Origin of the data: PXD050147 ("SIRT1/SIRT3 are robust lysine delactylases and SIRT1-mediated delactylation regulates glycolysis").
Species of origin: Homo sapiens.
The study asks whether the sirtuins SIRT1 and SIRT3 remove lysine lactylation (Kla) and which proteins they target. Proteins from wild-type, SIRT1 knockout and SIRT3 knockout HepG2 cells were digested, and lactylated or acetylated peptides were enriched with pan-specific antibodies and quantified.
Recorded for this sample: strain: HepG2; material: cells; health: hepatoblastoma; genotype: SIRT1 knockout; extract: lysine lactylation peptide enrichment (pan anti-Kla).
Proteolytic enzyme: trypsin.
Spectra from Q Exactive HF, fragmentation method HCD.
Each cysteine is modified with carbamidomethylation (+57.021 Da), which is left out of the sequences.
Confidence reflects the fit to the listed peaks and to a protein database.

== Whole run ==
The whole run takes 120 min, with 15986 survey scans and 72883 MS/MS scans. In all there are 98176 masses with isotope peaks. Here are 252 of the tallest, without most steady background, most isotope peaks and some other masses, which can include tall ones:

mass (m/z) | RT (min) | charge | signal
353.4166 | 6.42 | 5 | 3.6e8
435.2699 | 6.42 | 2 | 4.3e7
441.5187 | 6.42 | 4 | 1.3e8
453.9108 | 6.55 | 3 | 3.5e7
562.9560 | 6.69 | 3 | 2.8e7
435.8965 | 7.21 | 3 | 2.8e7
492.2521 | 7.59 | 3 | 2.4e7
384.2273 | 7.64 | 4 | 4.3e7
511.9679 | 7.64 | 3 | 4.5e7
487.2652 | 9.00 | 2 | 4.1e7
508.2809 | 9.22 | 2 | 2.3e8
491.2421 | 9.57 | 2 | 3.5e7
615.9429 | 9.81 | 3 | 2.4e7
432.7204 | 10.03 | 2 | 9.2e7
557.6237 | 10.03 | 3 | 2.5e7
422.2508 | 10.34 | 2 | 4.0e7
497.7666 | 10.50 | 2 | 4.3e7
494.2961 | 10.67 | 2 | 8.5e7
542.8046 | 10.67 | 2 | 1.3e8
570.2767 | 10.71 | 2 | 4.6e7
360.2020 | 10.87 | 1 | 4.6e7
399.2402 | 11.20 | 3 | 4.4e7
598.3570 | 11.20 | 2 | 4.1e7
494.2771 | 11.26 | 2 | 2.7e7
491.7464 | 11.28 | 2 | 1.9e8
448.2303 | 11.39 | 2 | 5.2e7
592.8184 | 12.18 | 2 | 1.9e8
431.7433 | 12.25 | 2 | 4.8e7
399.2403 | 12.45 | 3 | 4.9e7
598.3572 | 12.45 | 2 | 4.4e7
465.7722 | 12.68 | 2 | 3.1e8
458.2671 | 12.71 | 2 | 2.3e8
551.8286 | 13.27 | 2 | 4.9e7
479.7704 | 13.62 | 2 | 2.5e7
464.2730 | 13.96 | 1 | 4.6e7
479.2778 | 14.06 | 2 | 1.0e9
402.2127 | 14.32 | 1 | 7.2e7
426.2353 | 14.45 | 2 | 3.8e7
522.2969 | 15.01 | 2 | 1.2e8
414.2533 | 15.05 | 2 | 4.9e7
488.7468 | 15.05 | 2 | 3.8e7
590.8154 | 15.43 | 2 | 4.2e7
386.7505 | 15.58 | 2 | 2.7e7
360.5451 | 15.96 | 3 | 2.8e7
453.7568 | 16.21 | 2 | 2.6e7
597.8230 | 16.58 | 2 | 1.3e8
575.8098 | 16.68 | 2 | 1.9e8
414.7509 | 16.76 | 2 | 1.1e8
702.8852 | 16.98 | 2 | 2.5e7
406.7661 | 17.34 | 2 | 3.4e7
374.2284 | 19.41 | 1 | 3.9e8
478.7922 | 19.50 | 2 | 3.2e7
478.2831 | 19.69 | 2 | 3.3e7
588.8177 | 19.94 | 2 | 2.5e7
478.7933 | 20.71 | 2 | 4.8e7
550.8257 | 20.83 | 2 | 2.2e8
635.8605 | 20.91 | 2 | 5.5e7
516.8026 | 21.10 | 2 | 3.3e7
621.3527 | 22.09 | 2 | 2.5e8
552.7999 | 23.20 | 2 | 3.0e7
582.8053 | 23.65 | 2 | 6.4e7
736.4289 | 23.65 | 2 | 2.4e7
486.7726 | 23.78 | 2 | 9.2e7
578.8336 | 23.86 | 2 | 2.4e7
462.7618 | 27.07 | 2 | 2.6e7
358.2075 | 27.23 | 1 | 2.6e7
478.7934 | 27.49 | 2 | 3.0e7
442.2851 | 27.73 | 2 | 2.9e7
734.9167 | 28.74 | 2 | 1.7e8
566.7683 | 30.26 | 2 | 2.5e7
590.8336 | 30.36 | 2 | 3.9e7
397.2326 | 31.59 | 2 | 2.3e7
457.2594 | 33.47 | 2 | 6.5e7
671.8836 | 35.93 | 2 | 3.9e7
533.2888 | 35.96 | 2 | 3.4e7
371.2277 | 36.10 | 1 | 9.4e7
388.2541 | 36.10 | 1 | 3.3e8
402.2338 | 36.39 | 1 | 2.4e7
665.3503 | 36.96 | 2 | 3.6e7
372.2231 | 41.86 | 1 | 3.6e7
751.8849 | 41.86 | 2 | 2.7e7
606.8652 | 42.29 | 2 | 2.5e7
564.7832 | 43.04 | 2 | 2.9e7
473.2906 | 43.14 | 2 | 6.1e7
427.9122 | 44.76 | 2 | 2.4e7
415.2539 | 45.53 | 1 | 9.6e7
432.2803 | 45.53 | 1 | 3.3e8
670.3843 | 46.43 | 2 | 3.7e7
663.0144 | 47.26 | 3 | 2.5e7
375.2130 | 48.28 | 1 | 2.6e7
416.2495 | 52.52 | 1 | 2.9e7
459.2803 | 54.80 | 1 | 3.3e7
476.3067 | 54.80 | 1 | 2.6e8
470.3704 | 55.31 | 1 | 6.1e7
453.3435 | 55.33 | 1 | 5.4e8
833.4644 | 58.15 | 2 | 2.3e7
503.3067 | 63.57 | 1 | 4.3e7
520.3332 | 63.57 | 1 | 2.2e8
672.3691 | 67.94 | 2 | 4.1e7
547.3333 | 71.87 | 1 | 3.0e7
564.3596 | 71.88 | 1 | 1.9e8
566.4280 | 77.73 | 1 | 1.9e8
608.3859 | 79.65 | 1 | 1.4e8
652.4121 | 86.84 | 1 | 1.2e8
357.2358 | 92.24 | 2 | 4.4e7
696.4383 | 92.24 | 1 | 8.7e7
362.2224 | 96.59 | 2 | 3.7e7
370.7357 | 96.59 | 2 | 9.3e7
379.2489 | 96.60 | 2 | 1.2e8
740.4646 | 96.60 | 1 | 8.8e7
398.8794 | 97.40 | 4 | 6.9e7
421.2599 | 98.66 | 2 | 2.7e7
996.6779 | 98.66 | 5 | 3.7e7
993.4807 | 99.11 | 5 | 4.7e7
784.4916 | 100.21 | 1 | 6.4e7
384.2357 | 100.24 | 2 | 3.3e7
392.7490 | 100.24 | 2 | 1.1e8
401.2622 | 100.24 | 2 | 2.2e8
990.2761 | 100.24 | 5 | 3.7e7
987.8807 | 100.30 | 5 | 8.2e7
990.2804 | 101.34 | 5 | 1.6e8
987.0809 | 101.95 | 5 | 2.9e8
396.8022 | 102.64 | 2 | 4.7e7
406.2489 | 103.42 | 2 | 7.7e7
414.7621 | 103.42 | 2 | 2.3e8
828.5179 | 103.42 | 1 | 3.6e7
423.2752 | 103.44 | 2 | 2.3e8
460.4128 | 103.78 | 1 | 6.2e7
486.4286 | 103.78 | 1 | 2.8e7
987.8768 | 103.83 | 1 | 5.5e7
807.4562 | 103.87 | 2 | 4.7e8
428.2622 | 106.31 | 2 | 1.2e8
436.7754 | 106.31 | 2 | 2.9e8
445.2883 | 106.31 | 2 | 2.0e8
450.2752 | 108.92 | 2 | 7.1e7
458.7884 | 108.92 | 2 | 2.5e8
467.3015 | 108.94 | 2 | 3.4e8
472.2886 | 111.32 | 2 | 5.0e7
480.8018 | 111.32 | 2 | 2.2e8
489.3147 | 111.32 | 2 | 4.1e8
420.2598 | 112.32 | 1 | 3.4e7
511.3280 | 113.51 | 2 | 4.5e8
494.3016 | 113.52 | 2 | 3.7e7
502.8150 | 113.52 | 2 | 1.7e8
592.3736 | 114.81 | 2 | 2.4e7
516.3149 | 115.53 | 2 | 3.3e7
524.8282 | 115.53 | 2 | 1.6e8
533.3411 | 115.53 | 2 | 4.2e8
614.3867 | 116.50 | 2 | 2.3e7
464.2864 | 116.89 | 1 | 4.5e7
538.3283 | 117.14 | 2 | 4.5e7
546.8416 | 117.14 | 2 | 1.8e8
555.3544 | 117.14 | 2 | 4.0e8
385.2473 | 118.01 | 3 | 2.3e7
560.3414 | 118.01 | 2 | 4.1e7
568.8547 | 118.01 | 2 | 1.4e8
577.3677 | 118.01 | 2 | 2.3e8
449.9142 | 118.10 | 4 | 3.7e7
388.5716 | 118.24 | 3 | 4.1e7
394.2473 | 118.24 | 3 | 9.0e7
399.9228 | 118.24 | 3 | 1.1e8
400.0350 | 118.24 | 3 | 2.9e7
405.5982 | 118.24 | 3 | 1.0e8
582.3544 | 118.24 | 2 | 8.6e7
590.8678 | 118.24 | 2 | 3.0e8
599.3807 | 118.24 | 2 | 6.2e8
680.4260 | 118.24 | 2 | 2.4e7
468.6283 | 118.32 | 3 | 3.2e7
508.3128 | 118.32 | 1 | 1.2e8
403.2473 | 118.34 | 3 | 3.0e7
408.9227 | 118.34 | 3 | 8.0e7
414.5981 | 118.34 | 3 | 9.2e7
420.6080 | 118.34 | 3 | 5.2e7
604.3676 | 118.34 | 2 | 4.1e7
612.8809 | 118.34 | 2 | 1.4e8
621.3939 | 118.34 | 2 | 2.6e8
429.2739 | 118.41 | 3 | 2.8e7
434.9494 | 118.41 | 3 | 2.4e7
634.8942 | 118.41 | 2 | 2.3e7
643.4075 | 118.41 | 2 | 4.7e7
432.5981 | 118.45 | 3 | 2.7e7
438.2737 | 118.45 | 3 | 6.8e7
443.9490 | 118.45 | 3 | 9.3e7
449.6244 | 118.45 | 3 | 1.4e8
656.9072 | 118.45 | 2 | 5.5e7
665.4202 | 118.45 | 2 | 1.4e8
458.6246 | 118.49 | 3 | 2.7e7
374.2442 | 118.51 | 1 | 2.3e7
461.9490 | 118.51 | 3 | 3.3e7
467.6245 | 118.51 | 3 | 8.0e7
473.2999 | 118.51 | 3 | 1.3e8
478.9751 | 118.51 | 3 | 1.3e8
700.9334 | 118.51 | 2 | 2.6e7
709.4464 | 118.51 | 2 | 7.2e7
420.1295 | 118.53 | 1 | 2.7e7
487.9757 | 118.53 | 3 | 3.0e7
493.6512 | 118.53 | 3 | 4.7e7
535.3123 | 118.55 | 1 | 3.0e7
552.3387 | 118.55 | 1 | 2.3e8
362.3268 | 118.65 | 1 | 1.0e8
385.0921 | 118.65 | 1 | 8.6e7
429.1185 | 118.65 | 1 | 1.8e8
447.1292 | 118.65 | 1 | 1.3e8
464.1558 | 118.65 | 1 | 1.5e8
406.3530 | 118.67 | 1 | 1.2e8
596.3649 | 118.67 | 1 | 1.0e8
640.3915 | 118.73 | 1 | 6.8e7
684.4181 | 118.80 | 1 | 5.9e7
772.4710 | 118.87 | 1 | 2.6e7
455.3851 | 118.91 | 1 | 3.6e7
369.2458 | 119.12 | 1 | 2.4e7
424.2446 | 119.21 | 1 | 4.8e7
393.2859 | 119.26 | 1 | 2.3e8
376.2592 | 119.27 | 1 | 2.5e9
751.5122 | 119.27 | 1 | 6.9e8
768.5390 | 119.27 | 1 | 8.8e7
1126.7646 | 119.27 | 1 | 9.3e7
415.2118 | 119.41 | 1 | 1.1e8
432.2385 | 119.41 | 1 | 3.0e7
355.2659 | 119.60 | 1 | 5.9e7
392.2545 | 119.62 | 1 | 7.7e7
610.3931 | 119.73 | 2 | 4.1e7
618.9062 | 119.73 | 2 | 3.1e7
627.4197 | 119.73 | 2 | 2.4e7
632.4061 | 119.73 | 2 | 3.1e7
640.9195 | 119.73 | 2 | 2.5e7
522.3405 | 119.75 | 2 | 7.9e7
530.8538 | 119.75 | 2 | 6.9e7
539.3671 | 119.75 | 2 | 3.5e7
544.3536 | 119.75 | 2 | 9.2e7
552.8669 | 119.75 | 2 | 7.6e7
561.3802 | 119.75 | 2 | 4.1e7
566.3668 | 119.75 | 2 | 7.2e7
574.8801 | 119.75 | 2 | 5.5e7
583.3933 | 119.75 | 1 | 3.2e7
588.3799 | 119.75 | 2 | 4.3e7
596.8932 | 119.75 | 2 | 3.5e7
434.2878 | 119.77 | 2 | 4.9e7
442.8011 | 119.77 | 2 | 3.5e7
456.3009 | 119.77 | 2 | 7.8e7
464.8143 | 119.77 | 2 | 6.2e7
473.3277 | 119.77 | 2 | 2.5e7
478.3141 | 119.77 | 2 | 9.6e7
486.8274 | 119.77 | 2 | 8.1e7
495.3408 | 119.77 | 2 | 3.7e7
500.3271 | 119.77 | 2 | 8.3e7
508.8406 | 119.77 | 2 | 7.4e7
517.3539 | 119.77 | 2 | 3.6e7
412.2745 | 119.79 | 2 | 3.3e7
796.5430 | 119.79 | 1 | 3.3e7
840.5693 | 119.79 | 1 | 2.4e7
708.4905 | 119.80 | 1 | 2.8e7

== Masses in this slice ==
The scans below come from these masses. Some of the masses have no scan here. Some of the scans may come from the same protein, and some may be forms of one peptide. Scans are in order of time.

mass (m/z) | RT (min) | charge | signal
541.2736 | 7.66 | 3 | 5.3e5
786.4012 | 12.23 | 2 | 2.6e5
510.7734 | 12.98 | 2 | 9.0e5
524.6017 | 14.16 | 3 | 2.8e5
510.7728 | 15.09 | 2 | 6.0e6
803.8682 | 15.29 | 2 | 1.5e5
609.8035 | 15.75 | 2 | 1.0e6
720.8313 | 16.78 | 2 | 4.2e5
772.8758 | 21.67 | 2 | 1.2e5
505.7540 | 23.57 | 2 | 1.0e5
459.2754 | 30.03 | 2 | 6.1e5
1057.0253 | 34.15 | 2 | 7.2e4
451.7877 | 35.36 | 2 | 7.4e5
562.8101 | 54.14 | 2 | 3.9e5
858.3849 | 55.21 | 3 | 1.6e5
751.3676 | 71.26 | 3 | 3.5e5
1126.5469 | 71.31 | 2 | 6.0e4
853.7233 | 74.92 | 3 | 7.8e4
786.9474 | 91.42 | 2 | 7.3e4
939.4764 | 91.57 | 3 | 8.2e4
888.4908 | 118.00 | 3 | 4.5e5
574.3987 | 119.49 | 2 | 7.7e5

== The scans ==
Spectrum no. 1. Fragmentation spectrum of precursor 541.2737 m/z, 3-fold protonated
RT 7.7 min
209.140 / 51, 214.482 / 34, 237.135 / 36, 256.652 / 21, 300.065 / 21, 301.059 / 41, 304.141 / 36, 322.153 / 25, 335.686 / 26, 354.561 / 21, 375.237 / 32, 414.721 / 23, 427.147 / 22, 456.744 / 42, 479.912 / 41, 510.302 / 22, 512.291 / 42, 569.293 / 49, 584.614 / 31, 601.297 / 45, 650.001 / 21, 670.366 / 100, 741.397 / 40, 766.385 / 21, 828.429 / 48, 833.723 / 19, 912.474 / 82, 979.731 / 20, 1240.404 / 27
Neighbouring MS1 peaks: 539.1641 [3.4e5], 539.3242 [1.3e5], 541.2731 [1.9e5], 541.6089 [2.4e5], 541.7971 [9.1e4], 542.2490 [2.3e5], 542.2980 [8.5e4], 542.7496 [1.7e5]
Peak assignments:
internal HV-CO	209.140
internal HV	237.135
y3 2+	256.652
b3-H2O	304.141
b3	322.153
y5 2+	335.686
y2	375.237
y7 2+	414.721
y14 3+	479.912
y3	512.291
y12 2+	601.297
y5	670.366
y6	741.397
y7	828.429
ID: SPHVTGSGASAGTHK(lac)R, about even
From: Protein AF-17 (MLLT6, P55198), if the peptide is right

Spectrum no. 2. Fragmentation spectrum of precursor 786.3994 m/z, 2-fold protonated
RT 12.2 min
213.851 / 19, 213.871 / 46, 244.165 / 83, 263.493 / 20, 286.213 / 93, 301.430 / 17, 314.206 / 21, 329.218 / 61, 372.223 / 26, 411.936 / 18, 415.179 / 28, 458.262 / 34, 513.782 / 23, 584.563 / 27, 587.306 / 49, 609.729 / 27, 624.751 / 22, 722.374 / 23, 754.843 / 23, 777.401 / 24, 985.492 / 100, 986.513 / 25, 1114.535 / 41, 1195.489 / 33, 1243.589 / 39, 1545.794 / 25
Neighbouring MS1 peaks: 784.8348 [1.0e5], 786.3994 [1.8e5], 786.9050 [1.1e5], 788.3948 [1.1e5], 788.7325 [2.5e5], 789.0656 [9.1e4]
Peak assignments:
y2	244.165
b2	329.218
b3	458.262
b4	587.306
p-H2O 2+	777.401
y9	985.492
y10	1114.535
y11	1243.589
ID: K(lac)KEEPSQNDISPK, less likely; KK(lac)EEPSQNDISPK, less likely
From: Nucleolar RNA helicase 2 (DDX21, Q9NR30), if the peptide is right

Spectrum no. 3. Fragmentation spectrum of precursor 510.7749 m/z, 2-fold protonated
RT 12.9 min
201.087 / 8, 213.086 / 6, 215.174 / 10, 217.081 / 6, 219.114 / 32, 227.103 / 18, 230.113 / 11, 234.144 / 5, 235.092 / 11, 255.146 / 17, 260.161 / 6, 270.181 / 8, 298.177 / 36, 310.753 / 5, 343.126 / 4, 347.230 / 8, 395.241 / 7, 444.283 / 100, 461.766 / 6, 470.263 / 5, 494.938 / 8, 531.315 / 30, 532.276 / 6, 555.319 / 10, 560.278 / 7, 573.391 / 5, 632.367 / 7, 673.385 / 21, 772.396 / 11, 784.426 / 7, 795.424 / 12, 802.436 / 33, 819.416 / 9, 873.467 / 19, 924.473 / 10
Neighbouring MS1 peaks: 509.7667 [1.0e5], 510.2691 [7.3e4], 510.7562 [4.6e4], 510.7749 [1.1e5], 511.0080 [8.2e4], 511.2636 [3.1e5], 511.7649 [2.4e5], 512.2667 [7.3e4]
Peak assignments:
internal AE	201.087
b2	219.114
internal TQ	230.113
internal PK(lac)-CO	270.181
internal PK(lac)	298.177
y2	347.230
y3	444.283
y4-NH3	555.319
y5	673.385
y6-H2O	784.426
y6	802.436
y7	873.467
ID: FAETQPK(lac)K, more likely than not
From: Elongation factor 1-gamma (EEF1G, P26641), if the peptide is right

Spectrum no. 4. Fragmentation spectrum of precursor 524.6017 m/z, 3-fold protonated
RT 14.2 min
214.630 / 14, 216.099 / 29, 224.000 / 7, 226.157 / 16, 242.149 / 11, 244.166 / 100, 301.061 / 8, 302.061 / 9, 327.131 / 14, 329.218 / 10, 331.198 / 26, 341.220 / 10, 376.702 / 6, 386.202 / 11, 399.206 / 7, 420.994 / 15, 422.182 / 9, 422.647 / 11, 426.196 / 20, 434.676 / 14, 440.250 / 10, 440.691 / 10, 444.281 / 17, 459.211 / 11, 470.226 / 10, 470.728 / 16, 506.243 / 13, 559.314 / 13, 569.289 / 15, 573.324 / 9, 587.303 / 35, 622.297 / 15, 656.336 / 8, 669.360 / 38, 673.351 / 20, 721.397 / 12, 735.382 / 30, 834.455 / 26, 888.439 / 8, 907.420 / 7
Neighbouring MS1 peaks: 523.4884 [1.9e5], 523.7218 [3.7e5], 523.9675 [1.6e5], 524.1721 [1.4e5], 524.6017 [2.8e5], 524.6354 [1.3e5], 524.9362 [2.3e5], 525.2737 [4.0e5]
Peak assignments:
internal SQ	216.099
y2-H2O	226.157
y2	244.166
b2	329.218
y3	331.198
b6 2+	386.202
b3-H2O	440.250
y4	444.281
y5	559.314
b4-H2O	569.289
b4	587.303
y11 2+	622.297
y6	673.351
y8	888.439
ID: K(lac)KEEPSQNDISPK, about even; KK(lac)EEPSQNDISPK, less likely
From: Nucleolar RNA helicase 2 (DDX21, Q9NR30), if the peptide is right

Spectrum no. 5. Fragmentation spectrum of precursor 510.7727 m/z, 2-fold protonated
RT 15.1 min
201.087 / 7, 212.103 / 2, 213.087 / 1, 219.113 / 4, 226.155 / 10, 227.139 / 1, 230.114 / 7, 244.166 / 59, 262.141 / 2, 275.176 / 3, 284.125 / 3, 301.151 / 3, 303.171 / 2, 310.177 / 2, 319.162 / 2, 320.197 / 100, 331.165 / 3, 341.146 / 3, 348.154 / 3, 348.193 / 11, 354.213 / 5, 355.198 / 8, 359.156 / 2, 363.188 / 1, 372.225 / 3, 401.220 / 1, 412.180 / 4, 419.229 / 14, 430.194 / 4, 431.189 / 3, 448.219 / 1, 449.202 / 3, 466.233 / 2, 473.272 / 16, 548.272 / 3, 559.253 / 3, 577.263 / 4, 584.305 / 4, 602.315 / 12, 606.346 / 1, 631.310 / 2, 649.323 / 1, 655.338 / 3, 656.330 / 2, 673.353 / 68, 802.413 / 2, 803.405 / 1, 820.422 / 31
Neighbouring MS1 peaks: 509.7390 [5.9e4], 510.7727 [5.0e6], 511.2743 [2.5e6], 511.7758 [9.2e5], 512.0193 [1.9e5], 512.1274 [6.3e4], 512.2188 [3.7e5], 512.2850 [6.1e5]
Peak assignments:
internal AE	201.087
internal TQ-H2O	212.103
internal FA	219.113
y2-H2O	226.155
y2-NH3	227.139
internal TQ	230.114
y2	244.166
a2	320.197
b2-NH3	331.165
internal ETQ-H2O	341.146
internal FAE	348.154
b2	348.193
y3-H2O	354.213
y3-NH3	355.198
internal ETQ	359.156
y3	372.225
b3-H2O	401.220
b3	419.229
internal AETQ	430.194
internal FAET	449.202
y4	473.272
b4	548.272
y5-H2O	584.305
y5	602.315
b5-H2O	631.310
b5	649.323
y6-H2O	655.338
y6-NH3	656.330
y6	673.353
y7-H2O	802.413
y7	820.422
ID: K(lac)FAETQPK, more likely than not
From: Elongation factor 1-gamma (EEF1G, P26641), if the peptide is right

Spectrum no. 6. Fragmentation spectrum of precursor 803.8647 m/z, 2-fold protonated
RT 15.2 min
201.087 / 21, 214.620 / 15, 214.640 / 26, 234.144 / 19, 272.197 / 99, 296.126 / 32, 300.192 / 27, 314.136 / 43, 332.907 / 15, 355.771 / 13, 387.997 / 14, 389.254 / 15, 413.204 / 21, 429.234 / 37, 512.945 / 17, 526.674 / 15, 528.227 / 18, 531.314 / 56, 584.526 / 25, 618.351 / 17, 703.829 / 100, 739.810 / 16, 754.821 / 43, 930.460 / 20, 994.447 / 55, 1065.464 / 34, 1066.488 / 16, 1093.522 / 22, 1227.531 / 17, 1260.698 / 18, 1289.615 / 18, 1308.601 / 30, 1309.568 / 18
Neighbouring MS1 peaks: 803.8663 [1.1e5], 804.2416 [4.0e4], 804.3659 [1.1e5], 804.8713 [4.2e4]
Peak assignments:
b2	201.087
y2	234.144
internal EPS-H2O	296.126
internal EPS	314.136
internal PSEV	413.204
internal PSEVD	528.227
y4	531.314
y5	618.351
y12 2+	703.829
y8	994.447
y9	1093.522
ID: AEPSEVDM(ox)NSPK(lac)SK, about even
From: Nucleolar RNA helicase 2 (DDX21, Q9NR30), if the peptide is right

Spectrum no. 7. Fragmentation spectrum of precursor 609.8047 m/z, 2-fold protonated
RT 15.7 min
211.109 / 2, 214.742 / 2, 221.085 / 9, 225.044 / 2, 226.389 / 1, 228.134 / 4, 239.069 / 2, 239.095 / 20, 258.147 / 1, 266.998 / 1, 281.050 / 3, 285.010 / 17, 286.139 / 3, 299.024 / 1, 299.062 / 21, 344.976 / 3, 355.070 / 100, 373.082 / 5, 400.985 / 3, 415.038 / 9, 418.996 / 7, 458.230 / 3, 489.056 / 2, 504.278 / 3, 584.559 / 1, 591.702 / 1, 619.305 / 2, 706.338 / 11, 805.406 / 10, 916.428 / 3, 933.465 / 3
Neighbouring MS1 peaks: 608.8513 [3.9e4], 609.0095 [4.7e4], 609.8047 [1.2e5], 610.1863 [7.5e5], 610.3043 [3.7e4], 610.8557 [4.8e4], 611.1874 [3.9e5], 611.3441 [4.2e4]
Peak assignments:
a3	258.147
b3	286.139
b8 2+	458.230
y3	504.278
y4	619.305
y5	706.338
y6	805.406
y7	933.465
ID: GEVQVSDK(lac)ER, highly likely
From: Ribosome maturation protein SBDS (SBDS, Q9Y3A5)

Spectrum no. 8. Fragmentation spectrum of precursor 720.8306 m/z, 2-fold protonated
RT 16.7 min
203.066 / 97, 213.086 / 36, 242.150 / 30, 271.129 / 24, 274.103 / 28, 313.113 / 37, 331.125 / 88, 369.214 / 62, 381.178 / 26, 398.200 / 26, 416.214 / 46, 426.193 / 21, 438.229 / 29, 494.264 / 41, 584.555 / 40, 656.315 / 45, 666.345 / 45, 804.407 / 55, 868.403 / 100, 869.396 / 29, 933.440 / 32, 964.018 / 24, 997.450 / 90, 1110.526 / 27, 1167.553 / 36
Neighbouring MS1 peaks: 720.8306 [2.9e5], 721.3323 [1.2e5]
Peak assignments:
b2	203.066
internal AGL	242.150
b3	274.103
b4-H2O	313.113
b4	331.125
b5-H2O	426.193
y3	494.264
y5	666.345
y7-CH4SO	804.407
y7	868.403
y8	997.450
y9	1110.526
y10	1167.553
ID: SDAGLESDTAM(ox)K(lac)K, more likely than not
From: Nucleolar RNA helicase 2 (DDX21, Q9NR30), if the peptide is right

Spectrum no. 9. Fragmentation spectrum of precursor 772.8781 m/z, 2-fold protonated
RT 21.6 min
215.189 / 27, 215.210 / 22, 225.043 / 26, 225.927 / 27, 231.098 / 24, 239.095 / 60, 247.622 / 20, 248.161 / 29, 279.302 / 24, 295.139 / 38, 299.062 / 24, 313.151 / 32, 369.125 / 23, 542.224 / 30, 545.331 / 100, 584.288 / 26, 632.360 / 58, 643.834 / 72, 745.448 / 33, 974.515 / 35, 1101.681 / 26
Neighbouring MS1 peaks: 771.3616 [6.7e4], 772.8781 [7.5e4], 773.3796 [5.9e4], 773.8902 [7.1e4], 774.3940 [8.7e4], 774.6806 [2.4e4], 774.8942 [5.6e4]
Peak assignments:
a2	231.098
y2	248.161
internal PSQ-H2O	295.139
internal PSQ	313.151
internal PSQND	542.224
y4	545.331
y5	632.360
y11 2+	643.834
y6	745.448
y8	974.515
ID: EEPSQNDISPK(lac)TK, more likely than not
From: Nucleolar RNA helicase 2 (DDX21, Q9NR30), if the peptide is right

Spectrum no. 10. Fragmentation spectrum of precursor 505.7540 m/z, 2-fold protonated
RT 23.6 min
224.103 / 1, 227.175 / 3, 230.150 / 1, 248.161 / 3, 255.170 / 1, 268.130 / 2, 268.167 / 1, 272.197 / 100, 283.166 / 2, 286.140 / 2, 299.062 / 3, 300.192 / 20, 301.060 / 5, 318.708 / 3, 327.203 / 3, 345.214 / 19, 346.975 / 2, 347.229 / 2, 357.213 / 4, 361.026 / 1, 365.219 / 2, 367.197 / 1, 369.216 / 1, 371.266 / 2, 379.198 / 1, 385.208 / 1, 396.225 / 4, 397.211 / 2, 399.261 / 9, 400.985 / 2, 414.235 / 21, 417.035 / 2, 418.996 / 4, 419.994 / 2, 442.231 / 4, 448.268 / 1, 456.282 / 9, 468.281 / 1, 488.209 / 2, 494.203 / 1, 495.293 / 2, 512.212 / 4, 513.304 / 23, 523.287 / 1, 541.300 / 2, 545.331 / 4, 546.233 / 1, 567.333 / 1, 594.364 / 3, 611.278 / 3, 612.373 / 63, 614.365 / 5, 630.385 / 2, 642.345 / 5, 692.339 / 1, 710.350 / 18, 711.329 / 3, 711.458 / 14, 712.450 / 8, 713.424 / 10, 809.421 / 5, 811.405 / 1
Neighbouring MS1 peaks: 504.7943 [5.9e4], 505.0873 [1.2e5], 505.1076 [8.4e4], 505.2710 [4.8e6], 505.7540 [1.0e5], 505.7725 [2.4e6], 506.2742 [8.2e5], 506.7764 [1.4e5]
Peak assignments: -
ID: unassigned

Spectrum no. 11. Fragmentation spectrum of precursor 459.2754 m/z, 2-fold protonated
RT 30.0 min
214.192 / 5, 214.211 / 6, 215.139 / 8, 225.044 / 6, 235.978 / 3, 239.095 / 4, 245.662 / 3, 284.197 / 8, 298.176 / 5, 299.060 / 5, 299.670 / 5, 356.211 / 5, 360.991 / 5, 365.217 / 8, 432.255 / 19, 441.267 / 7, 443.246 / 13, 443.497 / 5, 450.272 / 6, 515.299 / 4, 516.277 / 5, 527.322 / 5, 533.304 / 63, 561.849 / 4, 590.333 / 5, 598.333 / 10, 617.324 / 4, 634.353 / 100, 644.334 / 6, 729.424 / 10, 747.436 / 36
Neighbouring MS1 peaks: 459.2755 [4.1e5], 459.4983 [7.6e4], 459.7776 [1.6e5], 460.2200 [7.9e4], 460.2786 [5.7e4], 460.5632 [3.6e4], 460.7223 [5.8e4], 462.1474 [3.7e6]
Peak assignments:
internal LT	215.139
b3	284.197
y6-H2O 2+	365.217
y3	432.255
p-H2O 2+	450.272
y4-NH3	516.277
y4	533.304
y5-NH3	617.324
y5	634.353
y6-H2O	729.424
y6	747.436
ID: GLLTTGK(lac)R, highly likely
From: ATP-dependent RNA helicase DDX55 (DDX55, Q8NHQ9)

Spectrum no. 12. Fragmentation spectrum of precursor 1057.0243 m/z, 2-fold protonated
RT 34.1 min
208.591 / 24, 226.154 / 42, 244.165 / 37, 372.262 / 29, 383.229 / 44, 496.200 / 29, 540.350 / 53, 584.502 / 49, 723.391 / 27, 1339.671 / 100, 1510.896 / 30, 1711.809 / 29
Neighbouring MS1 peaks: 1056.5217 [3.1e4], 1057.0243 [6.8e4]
Peak assignments:
y2-H2O	226.154
y2	244.165
y3	372.262
b3-H2O	383.229
y5	540.350
y12	1339.671
y15	1711.809
ID: VTK(lac)NEEPSEEEIDAPKPK isolated at M+1, about even
From: Nucleolar RNA helicase 2 (DDX21, Q9NR30), if the peptide is right

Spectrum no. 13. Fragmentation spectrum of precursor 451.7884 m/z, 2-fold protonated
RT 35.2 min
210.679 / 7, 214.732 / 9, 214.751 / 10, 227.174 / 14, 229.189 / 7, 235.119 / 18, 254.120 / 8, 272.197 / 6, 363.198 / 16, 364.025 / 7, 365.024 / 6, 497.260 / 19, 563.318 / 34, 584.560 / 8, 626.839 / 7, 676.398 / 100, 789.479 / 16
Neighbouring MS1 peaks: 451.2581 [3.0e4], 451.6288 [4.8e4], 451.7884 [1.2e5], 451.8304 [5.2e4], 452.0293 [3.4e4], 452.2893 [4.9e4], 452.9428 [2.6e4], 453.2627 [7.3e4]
Peak assignments:
b2	227.174
y3	363.198
y6	676.398
y7	789.479
ID: LLTLVSTR, more likely than not

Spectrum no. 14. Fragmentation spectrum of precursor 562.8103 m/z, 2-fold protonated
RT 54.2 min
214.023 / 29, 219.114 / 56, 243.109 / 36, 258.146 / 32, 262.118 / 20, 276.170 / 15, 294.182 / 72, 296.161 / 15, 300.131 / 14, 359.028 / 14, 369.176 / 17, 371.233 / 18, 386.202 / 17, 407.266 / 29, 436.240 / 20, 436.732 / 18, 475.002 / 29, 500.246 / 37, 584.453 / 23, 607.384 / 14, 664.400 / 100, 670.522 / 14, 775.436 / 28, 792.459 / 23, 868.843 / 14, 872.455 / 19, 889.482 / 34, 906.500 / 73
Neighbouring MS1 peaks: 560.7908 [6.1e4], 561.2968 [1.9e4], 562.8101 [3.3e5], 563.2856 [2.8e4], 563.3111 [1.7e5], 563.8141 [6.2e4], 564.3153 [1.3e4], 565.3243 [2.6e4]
Peak assignments:
b2	219.114
internal NQ	243.109
internal GK(lac)	258.146
internal FN	262.118
y2-H2O	276.170
y2	294.182
internal NQG	300.131
internal GK(lac)I	371.233
internal QGK(lac)	386.202
y3	407.266
internal NQGK(lac)	500.246
y4	607.384
y5	664.400
y6-NH3	775.436
y6	792.459
y7-NH3	889.482
y7	906.500
ID: AFNQGK(lac)IFK, more likely than not
From: Elongation factor 1-gamma (EEF1G, P26641), if the peptide is right

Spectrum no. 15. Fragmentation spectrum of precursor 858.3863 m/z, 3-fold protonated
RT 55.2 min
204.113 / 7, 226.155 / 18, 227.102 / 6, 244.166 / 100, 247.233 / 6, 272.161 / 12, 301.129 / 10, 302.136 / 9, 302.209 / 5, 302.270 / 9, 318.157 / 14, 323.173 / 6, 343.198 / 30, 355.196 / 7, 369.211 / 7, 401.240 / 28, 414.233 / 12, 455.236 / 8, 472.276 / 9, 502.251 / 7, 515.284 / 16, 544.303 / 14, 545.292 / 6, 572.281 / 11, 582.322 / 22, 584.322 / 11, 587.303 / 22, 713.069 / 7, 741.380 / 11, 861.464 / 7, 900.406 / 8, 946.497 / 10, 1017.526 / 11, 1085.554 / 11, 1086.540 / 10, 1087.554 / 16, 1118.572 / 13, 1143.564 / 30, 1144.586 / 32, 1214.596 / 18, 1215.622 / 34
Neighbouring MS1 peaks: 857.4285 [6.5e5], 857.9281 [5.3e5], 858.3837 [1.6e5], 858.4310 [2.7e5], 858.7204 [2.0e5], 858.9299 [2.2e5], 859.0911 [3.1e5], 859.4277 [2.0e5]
Peak assignments:
y2-H2O	226.155
y2	244.166
b2	272.161
b3	343.198
y3-H2O	355.196
b4	414.233
y5	515.284
b6	582.322
ID: K(lac)AAAPAPEEEM(ox)DECEQALAAEPK, about even
From: Elongation factor 1-gamma (EEF1G, P26641), if the peptide is right

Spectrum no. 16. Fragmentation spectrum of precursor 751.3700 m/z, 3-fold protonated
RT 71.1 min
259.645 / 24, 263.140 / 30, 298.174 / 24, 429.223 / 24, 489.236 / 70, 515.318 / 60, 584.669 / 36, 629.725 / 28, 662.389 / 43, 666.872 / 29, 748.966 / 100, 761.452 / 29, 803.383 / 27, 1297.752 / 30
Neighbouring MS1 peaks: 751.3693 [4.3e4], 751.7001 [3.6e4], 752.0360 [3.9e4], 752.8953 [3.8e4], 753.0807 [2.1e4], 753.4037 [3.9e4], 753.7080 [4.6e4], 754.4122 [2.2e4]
Peak assignments:
y4	515.318
y5	662.389
y6	761.452
b7	803.383
ID: SDKTEEIAEEEETVFPK(lac)AK, less likely
From: Nucleolar RNA helicase 2 (DDX21, Q9NR30), if the peptide is right

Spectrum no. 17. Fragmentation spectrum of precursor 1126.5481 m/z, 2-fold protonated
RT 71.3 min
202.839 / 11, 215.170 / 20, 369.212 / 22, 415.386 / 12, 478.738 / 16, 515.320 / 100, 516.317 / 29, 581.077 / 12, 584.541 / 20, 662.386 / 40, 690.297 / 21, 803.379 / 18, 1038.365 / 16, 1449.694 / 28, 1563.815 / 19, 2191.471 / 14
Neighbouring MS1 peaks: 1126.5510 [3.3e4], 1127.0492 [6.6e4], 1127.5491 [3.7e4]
Peak assignments:
internal PK(lac)A	369.212
y4	515.320
y5	662.386
b6	690.297
b7	803.379
y12	1449.694
ID: SDKTEEIAEEEETVFPK(lac)AK, less likely
From: Nucleolar RNA helicase 2 (DDX21, Q9NR30), if the peptide is right

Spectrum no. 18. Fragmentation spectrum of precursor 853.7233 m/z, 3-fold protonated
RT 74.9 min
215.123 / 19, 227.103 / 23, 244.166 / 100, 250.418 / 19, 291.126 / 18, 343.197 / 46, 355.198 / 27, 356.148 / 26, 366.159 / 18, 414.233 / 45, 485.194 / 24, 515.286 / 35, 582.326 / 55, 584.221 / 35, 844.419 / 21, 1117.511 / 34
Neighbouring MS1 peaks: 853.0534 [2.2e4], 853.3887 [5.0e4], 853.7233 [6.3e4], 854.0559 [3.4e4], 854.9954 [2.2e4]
Peak assignments:
internal PE	227.103
y2	244.166
b3	343.197
y3-H2O	355.198
internal PEE	356.148
b4	414.233
y5	515.286
b6	582.326
ID: K(lac)AAAPAPEEEMDECEQALAAEPK isolated at M+2, about even
From: Elongation factor 1-gamma (EEF1G, P26641), if the peptide is right

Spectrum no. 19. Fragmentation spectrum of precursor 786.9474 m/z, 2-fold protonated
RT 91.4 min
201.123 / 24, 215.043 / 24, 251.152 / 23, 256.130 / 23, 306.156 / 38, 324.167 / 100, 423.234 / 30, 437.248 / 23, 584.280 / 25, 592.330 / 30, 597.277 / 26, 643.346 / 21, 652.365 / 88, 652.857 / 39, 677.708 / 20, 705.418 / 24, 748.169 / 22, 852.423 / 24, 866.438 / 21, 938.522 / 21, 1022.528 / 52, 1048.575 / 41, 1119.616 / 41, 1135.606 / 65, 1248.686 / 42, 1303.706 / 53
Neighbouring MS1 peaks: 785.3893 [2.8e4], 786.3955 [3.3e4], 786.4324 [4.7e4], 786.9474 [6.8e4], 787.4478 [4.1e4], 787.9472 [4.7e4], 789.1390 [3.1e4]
Peak assignments:
internal PSA	256.130
y5	592.330
y12-H2O 2+	643.346
y12 2+	652.365
y6	705.418
y9	1048.575
y10	1119.616
y12	1303.706
ID: IGVPSATEIIK(lac)ASSK, less likely; IGVPSATEIIKASSK(lac), less likely
From: Nucleolar RNA helicase 2 (DDX21, Q9NR30), if the peptide is right

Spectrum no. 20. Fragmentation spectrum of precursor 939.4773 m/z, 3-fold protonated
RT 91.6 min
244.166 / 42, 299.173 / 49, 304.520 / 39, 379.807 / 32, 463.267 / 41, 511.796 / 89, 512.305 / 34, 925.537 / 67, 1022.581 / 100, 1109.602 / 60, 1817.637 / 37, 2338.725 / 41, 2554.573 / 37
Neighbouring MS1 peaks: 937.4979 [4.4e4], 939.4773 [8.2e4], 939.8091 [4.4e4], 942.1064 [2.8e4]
Peak assignments: -
ID: not identified

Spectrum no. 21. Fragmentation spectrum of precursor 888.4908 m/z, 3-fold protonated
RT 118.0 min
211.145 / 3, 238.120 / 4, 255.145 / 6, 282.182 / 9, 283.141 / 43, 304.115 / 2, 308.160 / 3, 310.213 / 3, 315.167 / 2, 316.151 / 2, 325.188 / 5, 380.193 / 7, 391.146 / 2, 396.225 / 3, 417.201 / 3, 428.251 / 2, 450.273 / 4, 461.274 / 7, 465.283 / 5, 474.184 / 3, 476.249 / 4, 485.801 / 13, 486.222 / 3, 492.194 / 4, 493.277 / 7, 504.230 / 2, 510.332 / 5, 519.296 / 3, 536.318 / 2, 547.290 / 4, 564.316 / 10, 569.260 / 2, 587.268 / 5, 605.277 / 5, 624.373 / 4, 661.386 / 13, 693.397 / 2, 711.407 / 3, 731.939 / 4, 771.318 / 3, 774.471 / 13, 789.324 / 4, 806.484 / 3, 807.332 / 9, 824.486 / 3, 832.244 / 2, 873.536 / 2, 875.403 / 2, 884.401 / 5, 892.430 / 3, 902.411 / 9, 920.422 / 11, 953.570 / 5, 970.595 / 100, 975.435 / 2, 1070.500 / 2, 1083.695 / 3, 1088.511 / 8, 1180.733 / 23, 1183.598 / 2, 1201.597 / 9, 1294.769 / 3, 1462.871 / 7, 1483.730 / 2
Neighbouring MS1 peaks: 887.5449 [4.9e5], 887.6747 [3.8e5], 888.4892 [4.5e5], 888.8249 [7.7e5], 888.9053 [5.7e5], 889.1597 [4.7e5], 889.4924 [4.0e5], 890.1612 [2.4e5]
Peak assignments:
internal IP	211.145
internal IPA	282.182
internal PAN	283.141
internal STD	304.115
internal IPV	310.213
internal K(lac)N	315.167
internal DLS	316.151
internal NPI	325.188
internal PANP	380.193
internal SSTD	391.146
internal LPAN	396.225
internal STDL	417.201
internal IK(lac)N	428.251
internal PALPA	450.273
y4	461.274
b5-H2O	474.184
y8 2+	485.801
b5	492.194
internal PANPI	493.277
internal PVIK(lac)	510.332
internal PALPAN	564.316
b6-H2O	587.268
b6	605.277
internal PVIK(lac)N	624.373
y5	661.386
internal PVIK(lac)NS	711.407
y13 2+	731.939
y6	774.471
b8-H2O	789.324
b8	807.332
y7	873.536
a9	892.430
b9-H2O	902.411
b9	920.422
y8-NH3	953.570
y8	970.595
b11-H2O	1070.500
b11	1088.511
y10	1180.733
b12-H2O	1183.598
b12	1201.597
y11	1294.769
y13	1462.871
b15	1483.730
ID: TSSTDLSDIPALPANPIPVIK(lac)NSIK, highly likely
From: Poly(A) polymerase alpha (PAPOLA, P51003)

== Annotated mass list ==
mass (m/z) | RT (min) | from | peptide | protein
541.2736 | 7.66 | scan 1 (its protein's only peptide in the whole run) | SPHVTGSGASAGTHK(lac)R (only a guess) | MLLT6, if the peptide is right (rests on one peptide)
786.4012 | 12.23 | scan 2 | K(lac)KEEPSQNDISPK (only a guess) | DDX21, if the peptide is right
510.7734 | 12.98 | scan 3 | FAETQPK(lac)K (uncertain) | EEF1G, if the peptide is right
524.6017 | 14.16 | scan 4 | K(lac)KEEPSQNDISPK (uncertain) | DDX21, if the peptide is right
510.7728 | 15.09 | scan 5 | K(lac)FAETQPK (uncertain) | EEF1G, if the peptide is right
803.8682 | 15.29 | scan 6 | AEPSEVDM(ox)NSPK(lac)SK (only a guess) | DDX21, if the peptide is right
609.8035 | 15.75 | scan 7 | GEVQVSDK(lac)ER | SBDS
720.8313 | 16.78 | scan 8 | SDAGLESDTAM(ox)K(lac)K (uncertain) | DDX21, if the peptide is right
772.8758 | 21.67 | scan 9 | EEPSQNDISPK(lac)TK (uncertain) | DDX21, if the peptide is right
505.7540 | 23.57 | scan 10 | not assigned | -
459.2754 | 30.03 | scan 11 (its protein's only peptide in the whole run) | GLLTTGK(lac)R | DDX55 (rests on one peptide)
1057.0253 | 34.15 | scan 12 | VTK(lac)NEEPSEEEIDAPKPK isolated at M+1 (only a guess) | DDX21, if the peptide is right
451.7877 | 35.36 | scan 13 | LLTLVSTR (uncertain) | -
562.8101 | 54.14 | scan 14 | AFNQGK(lac)IFK (uncertain) | EEF1G, if the peptide is right
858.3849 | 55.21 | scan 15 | K(lac)AAAPAPEEEM(ox)DECEQALAAEPK (only a guess) | EEF1G, if the peptide is right
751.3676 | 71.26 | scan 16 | SDKTEEIAEEEETVFPK(lac)AK (only a guess) | DDX21, if the peptide is right
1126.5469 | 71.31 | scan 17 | SDKTEEIAEEEETVFPK(lac)AK (only a guess) | DDX21, if the peptide is right
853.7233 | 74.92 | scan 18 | K(lac)AAAPAPEEEMDECEQALAAEPK isolated at M+2 (only a guess) | EEF1G, if the peptide is right
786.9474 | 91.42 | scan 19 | IGVPSATEIIK(lac)ASSK (only a guess) | DDX21, if the peptide is right
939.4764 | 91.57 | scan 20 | not assigned | -
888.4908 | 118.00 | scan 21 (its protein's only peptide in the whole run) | TSSTDLSDIPALPANPIPVIK(lac)NSIK | PAPOLA (rests on one peptide)
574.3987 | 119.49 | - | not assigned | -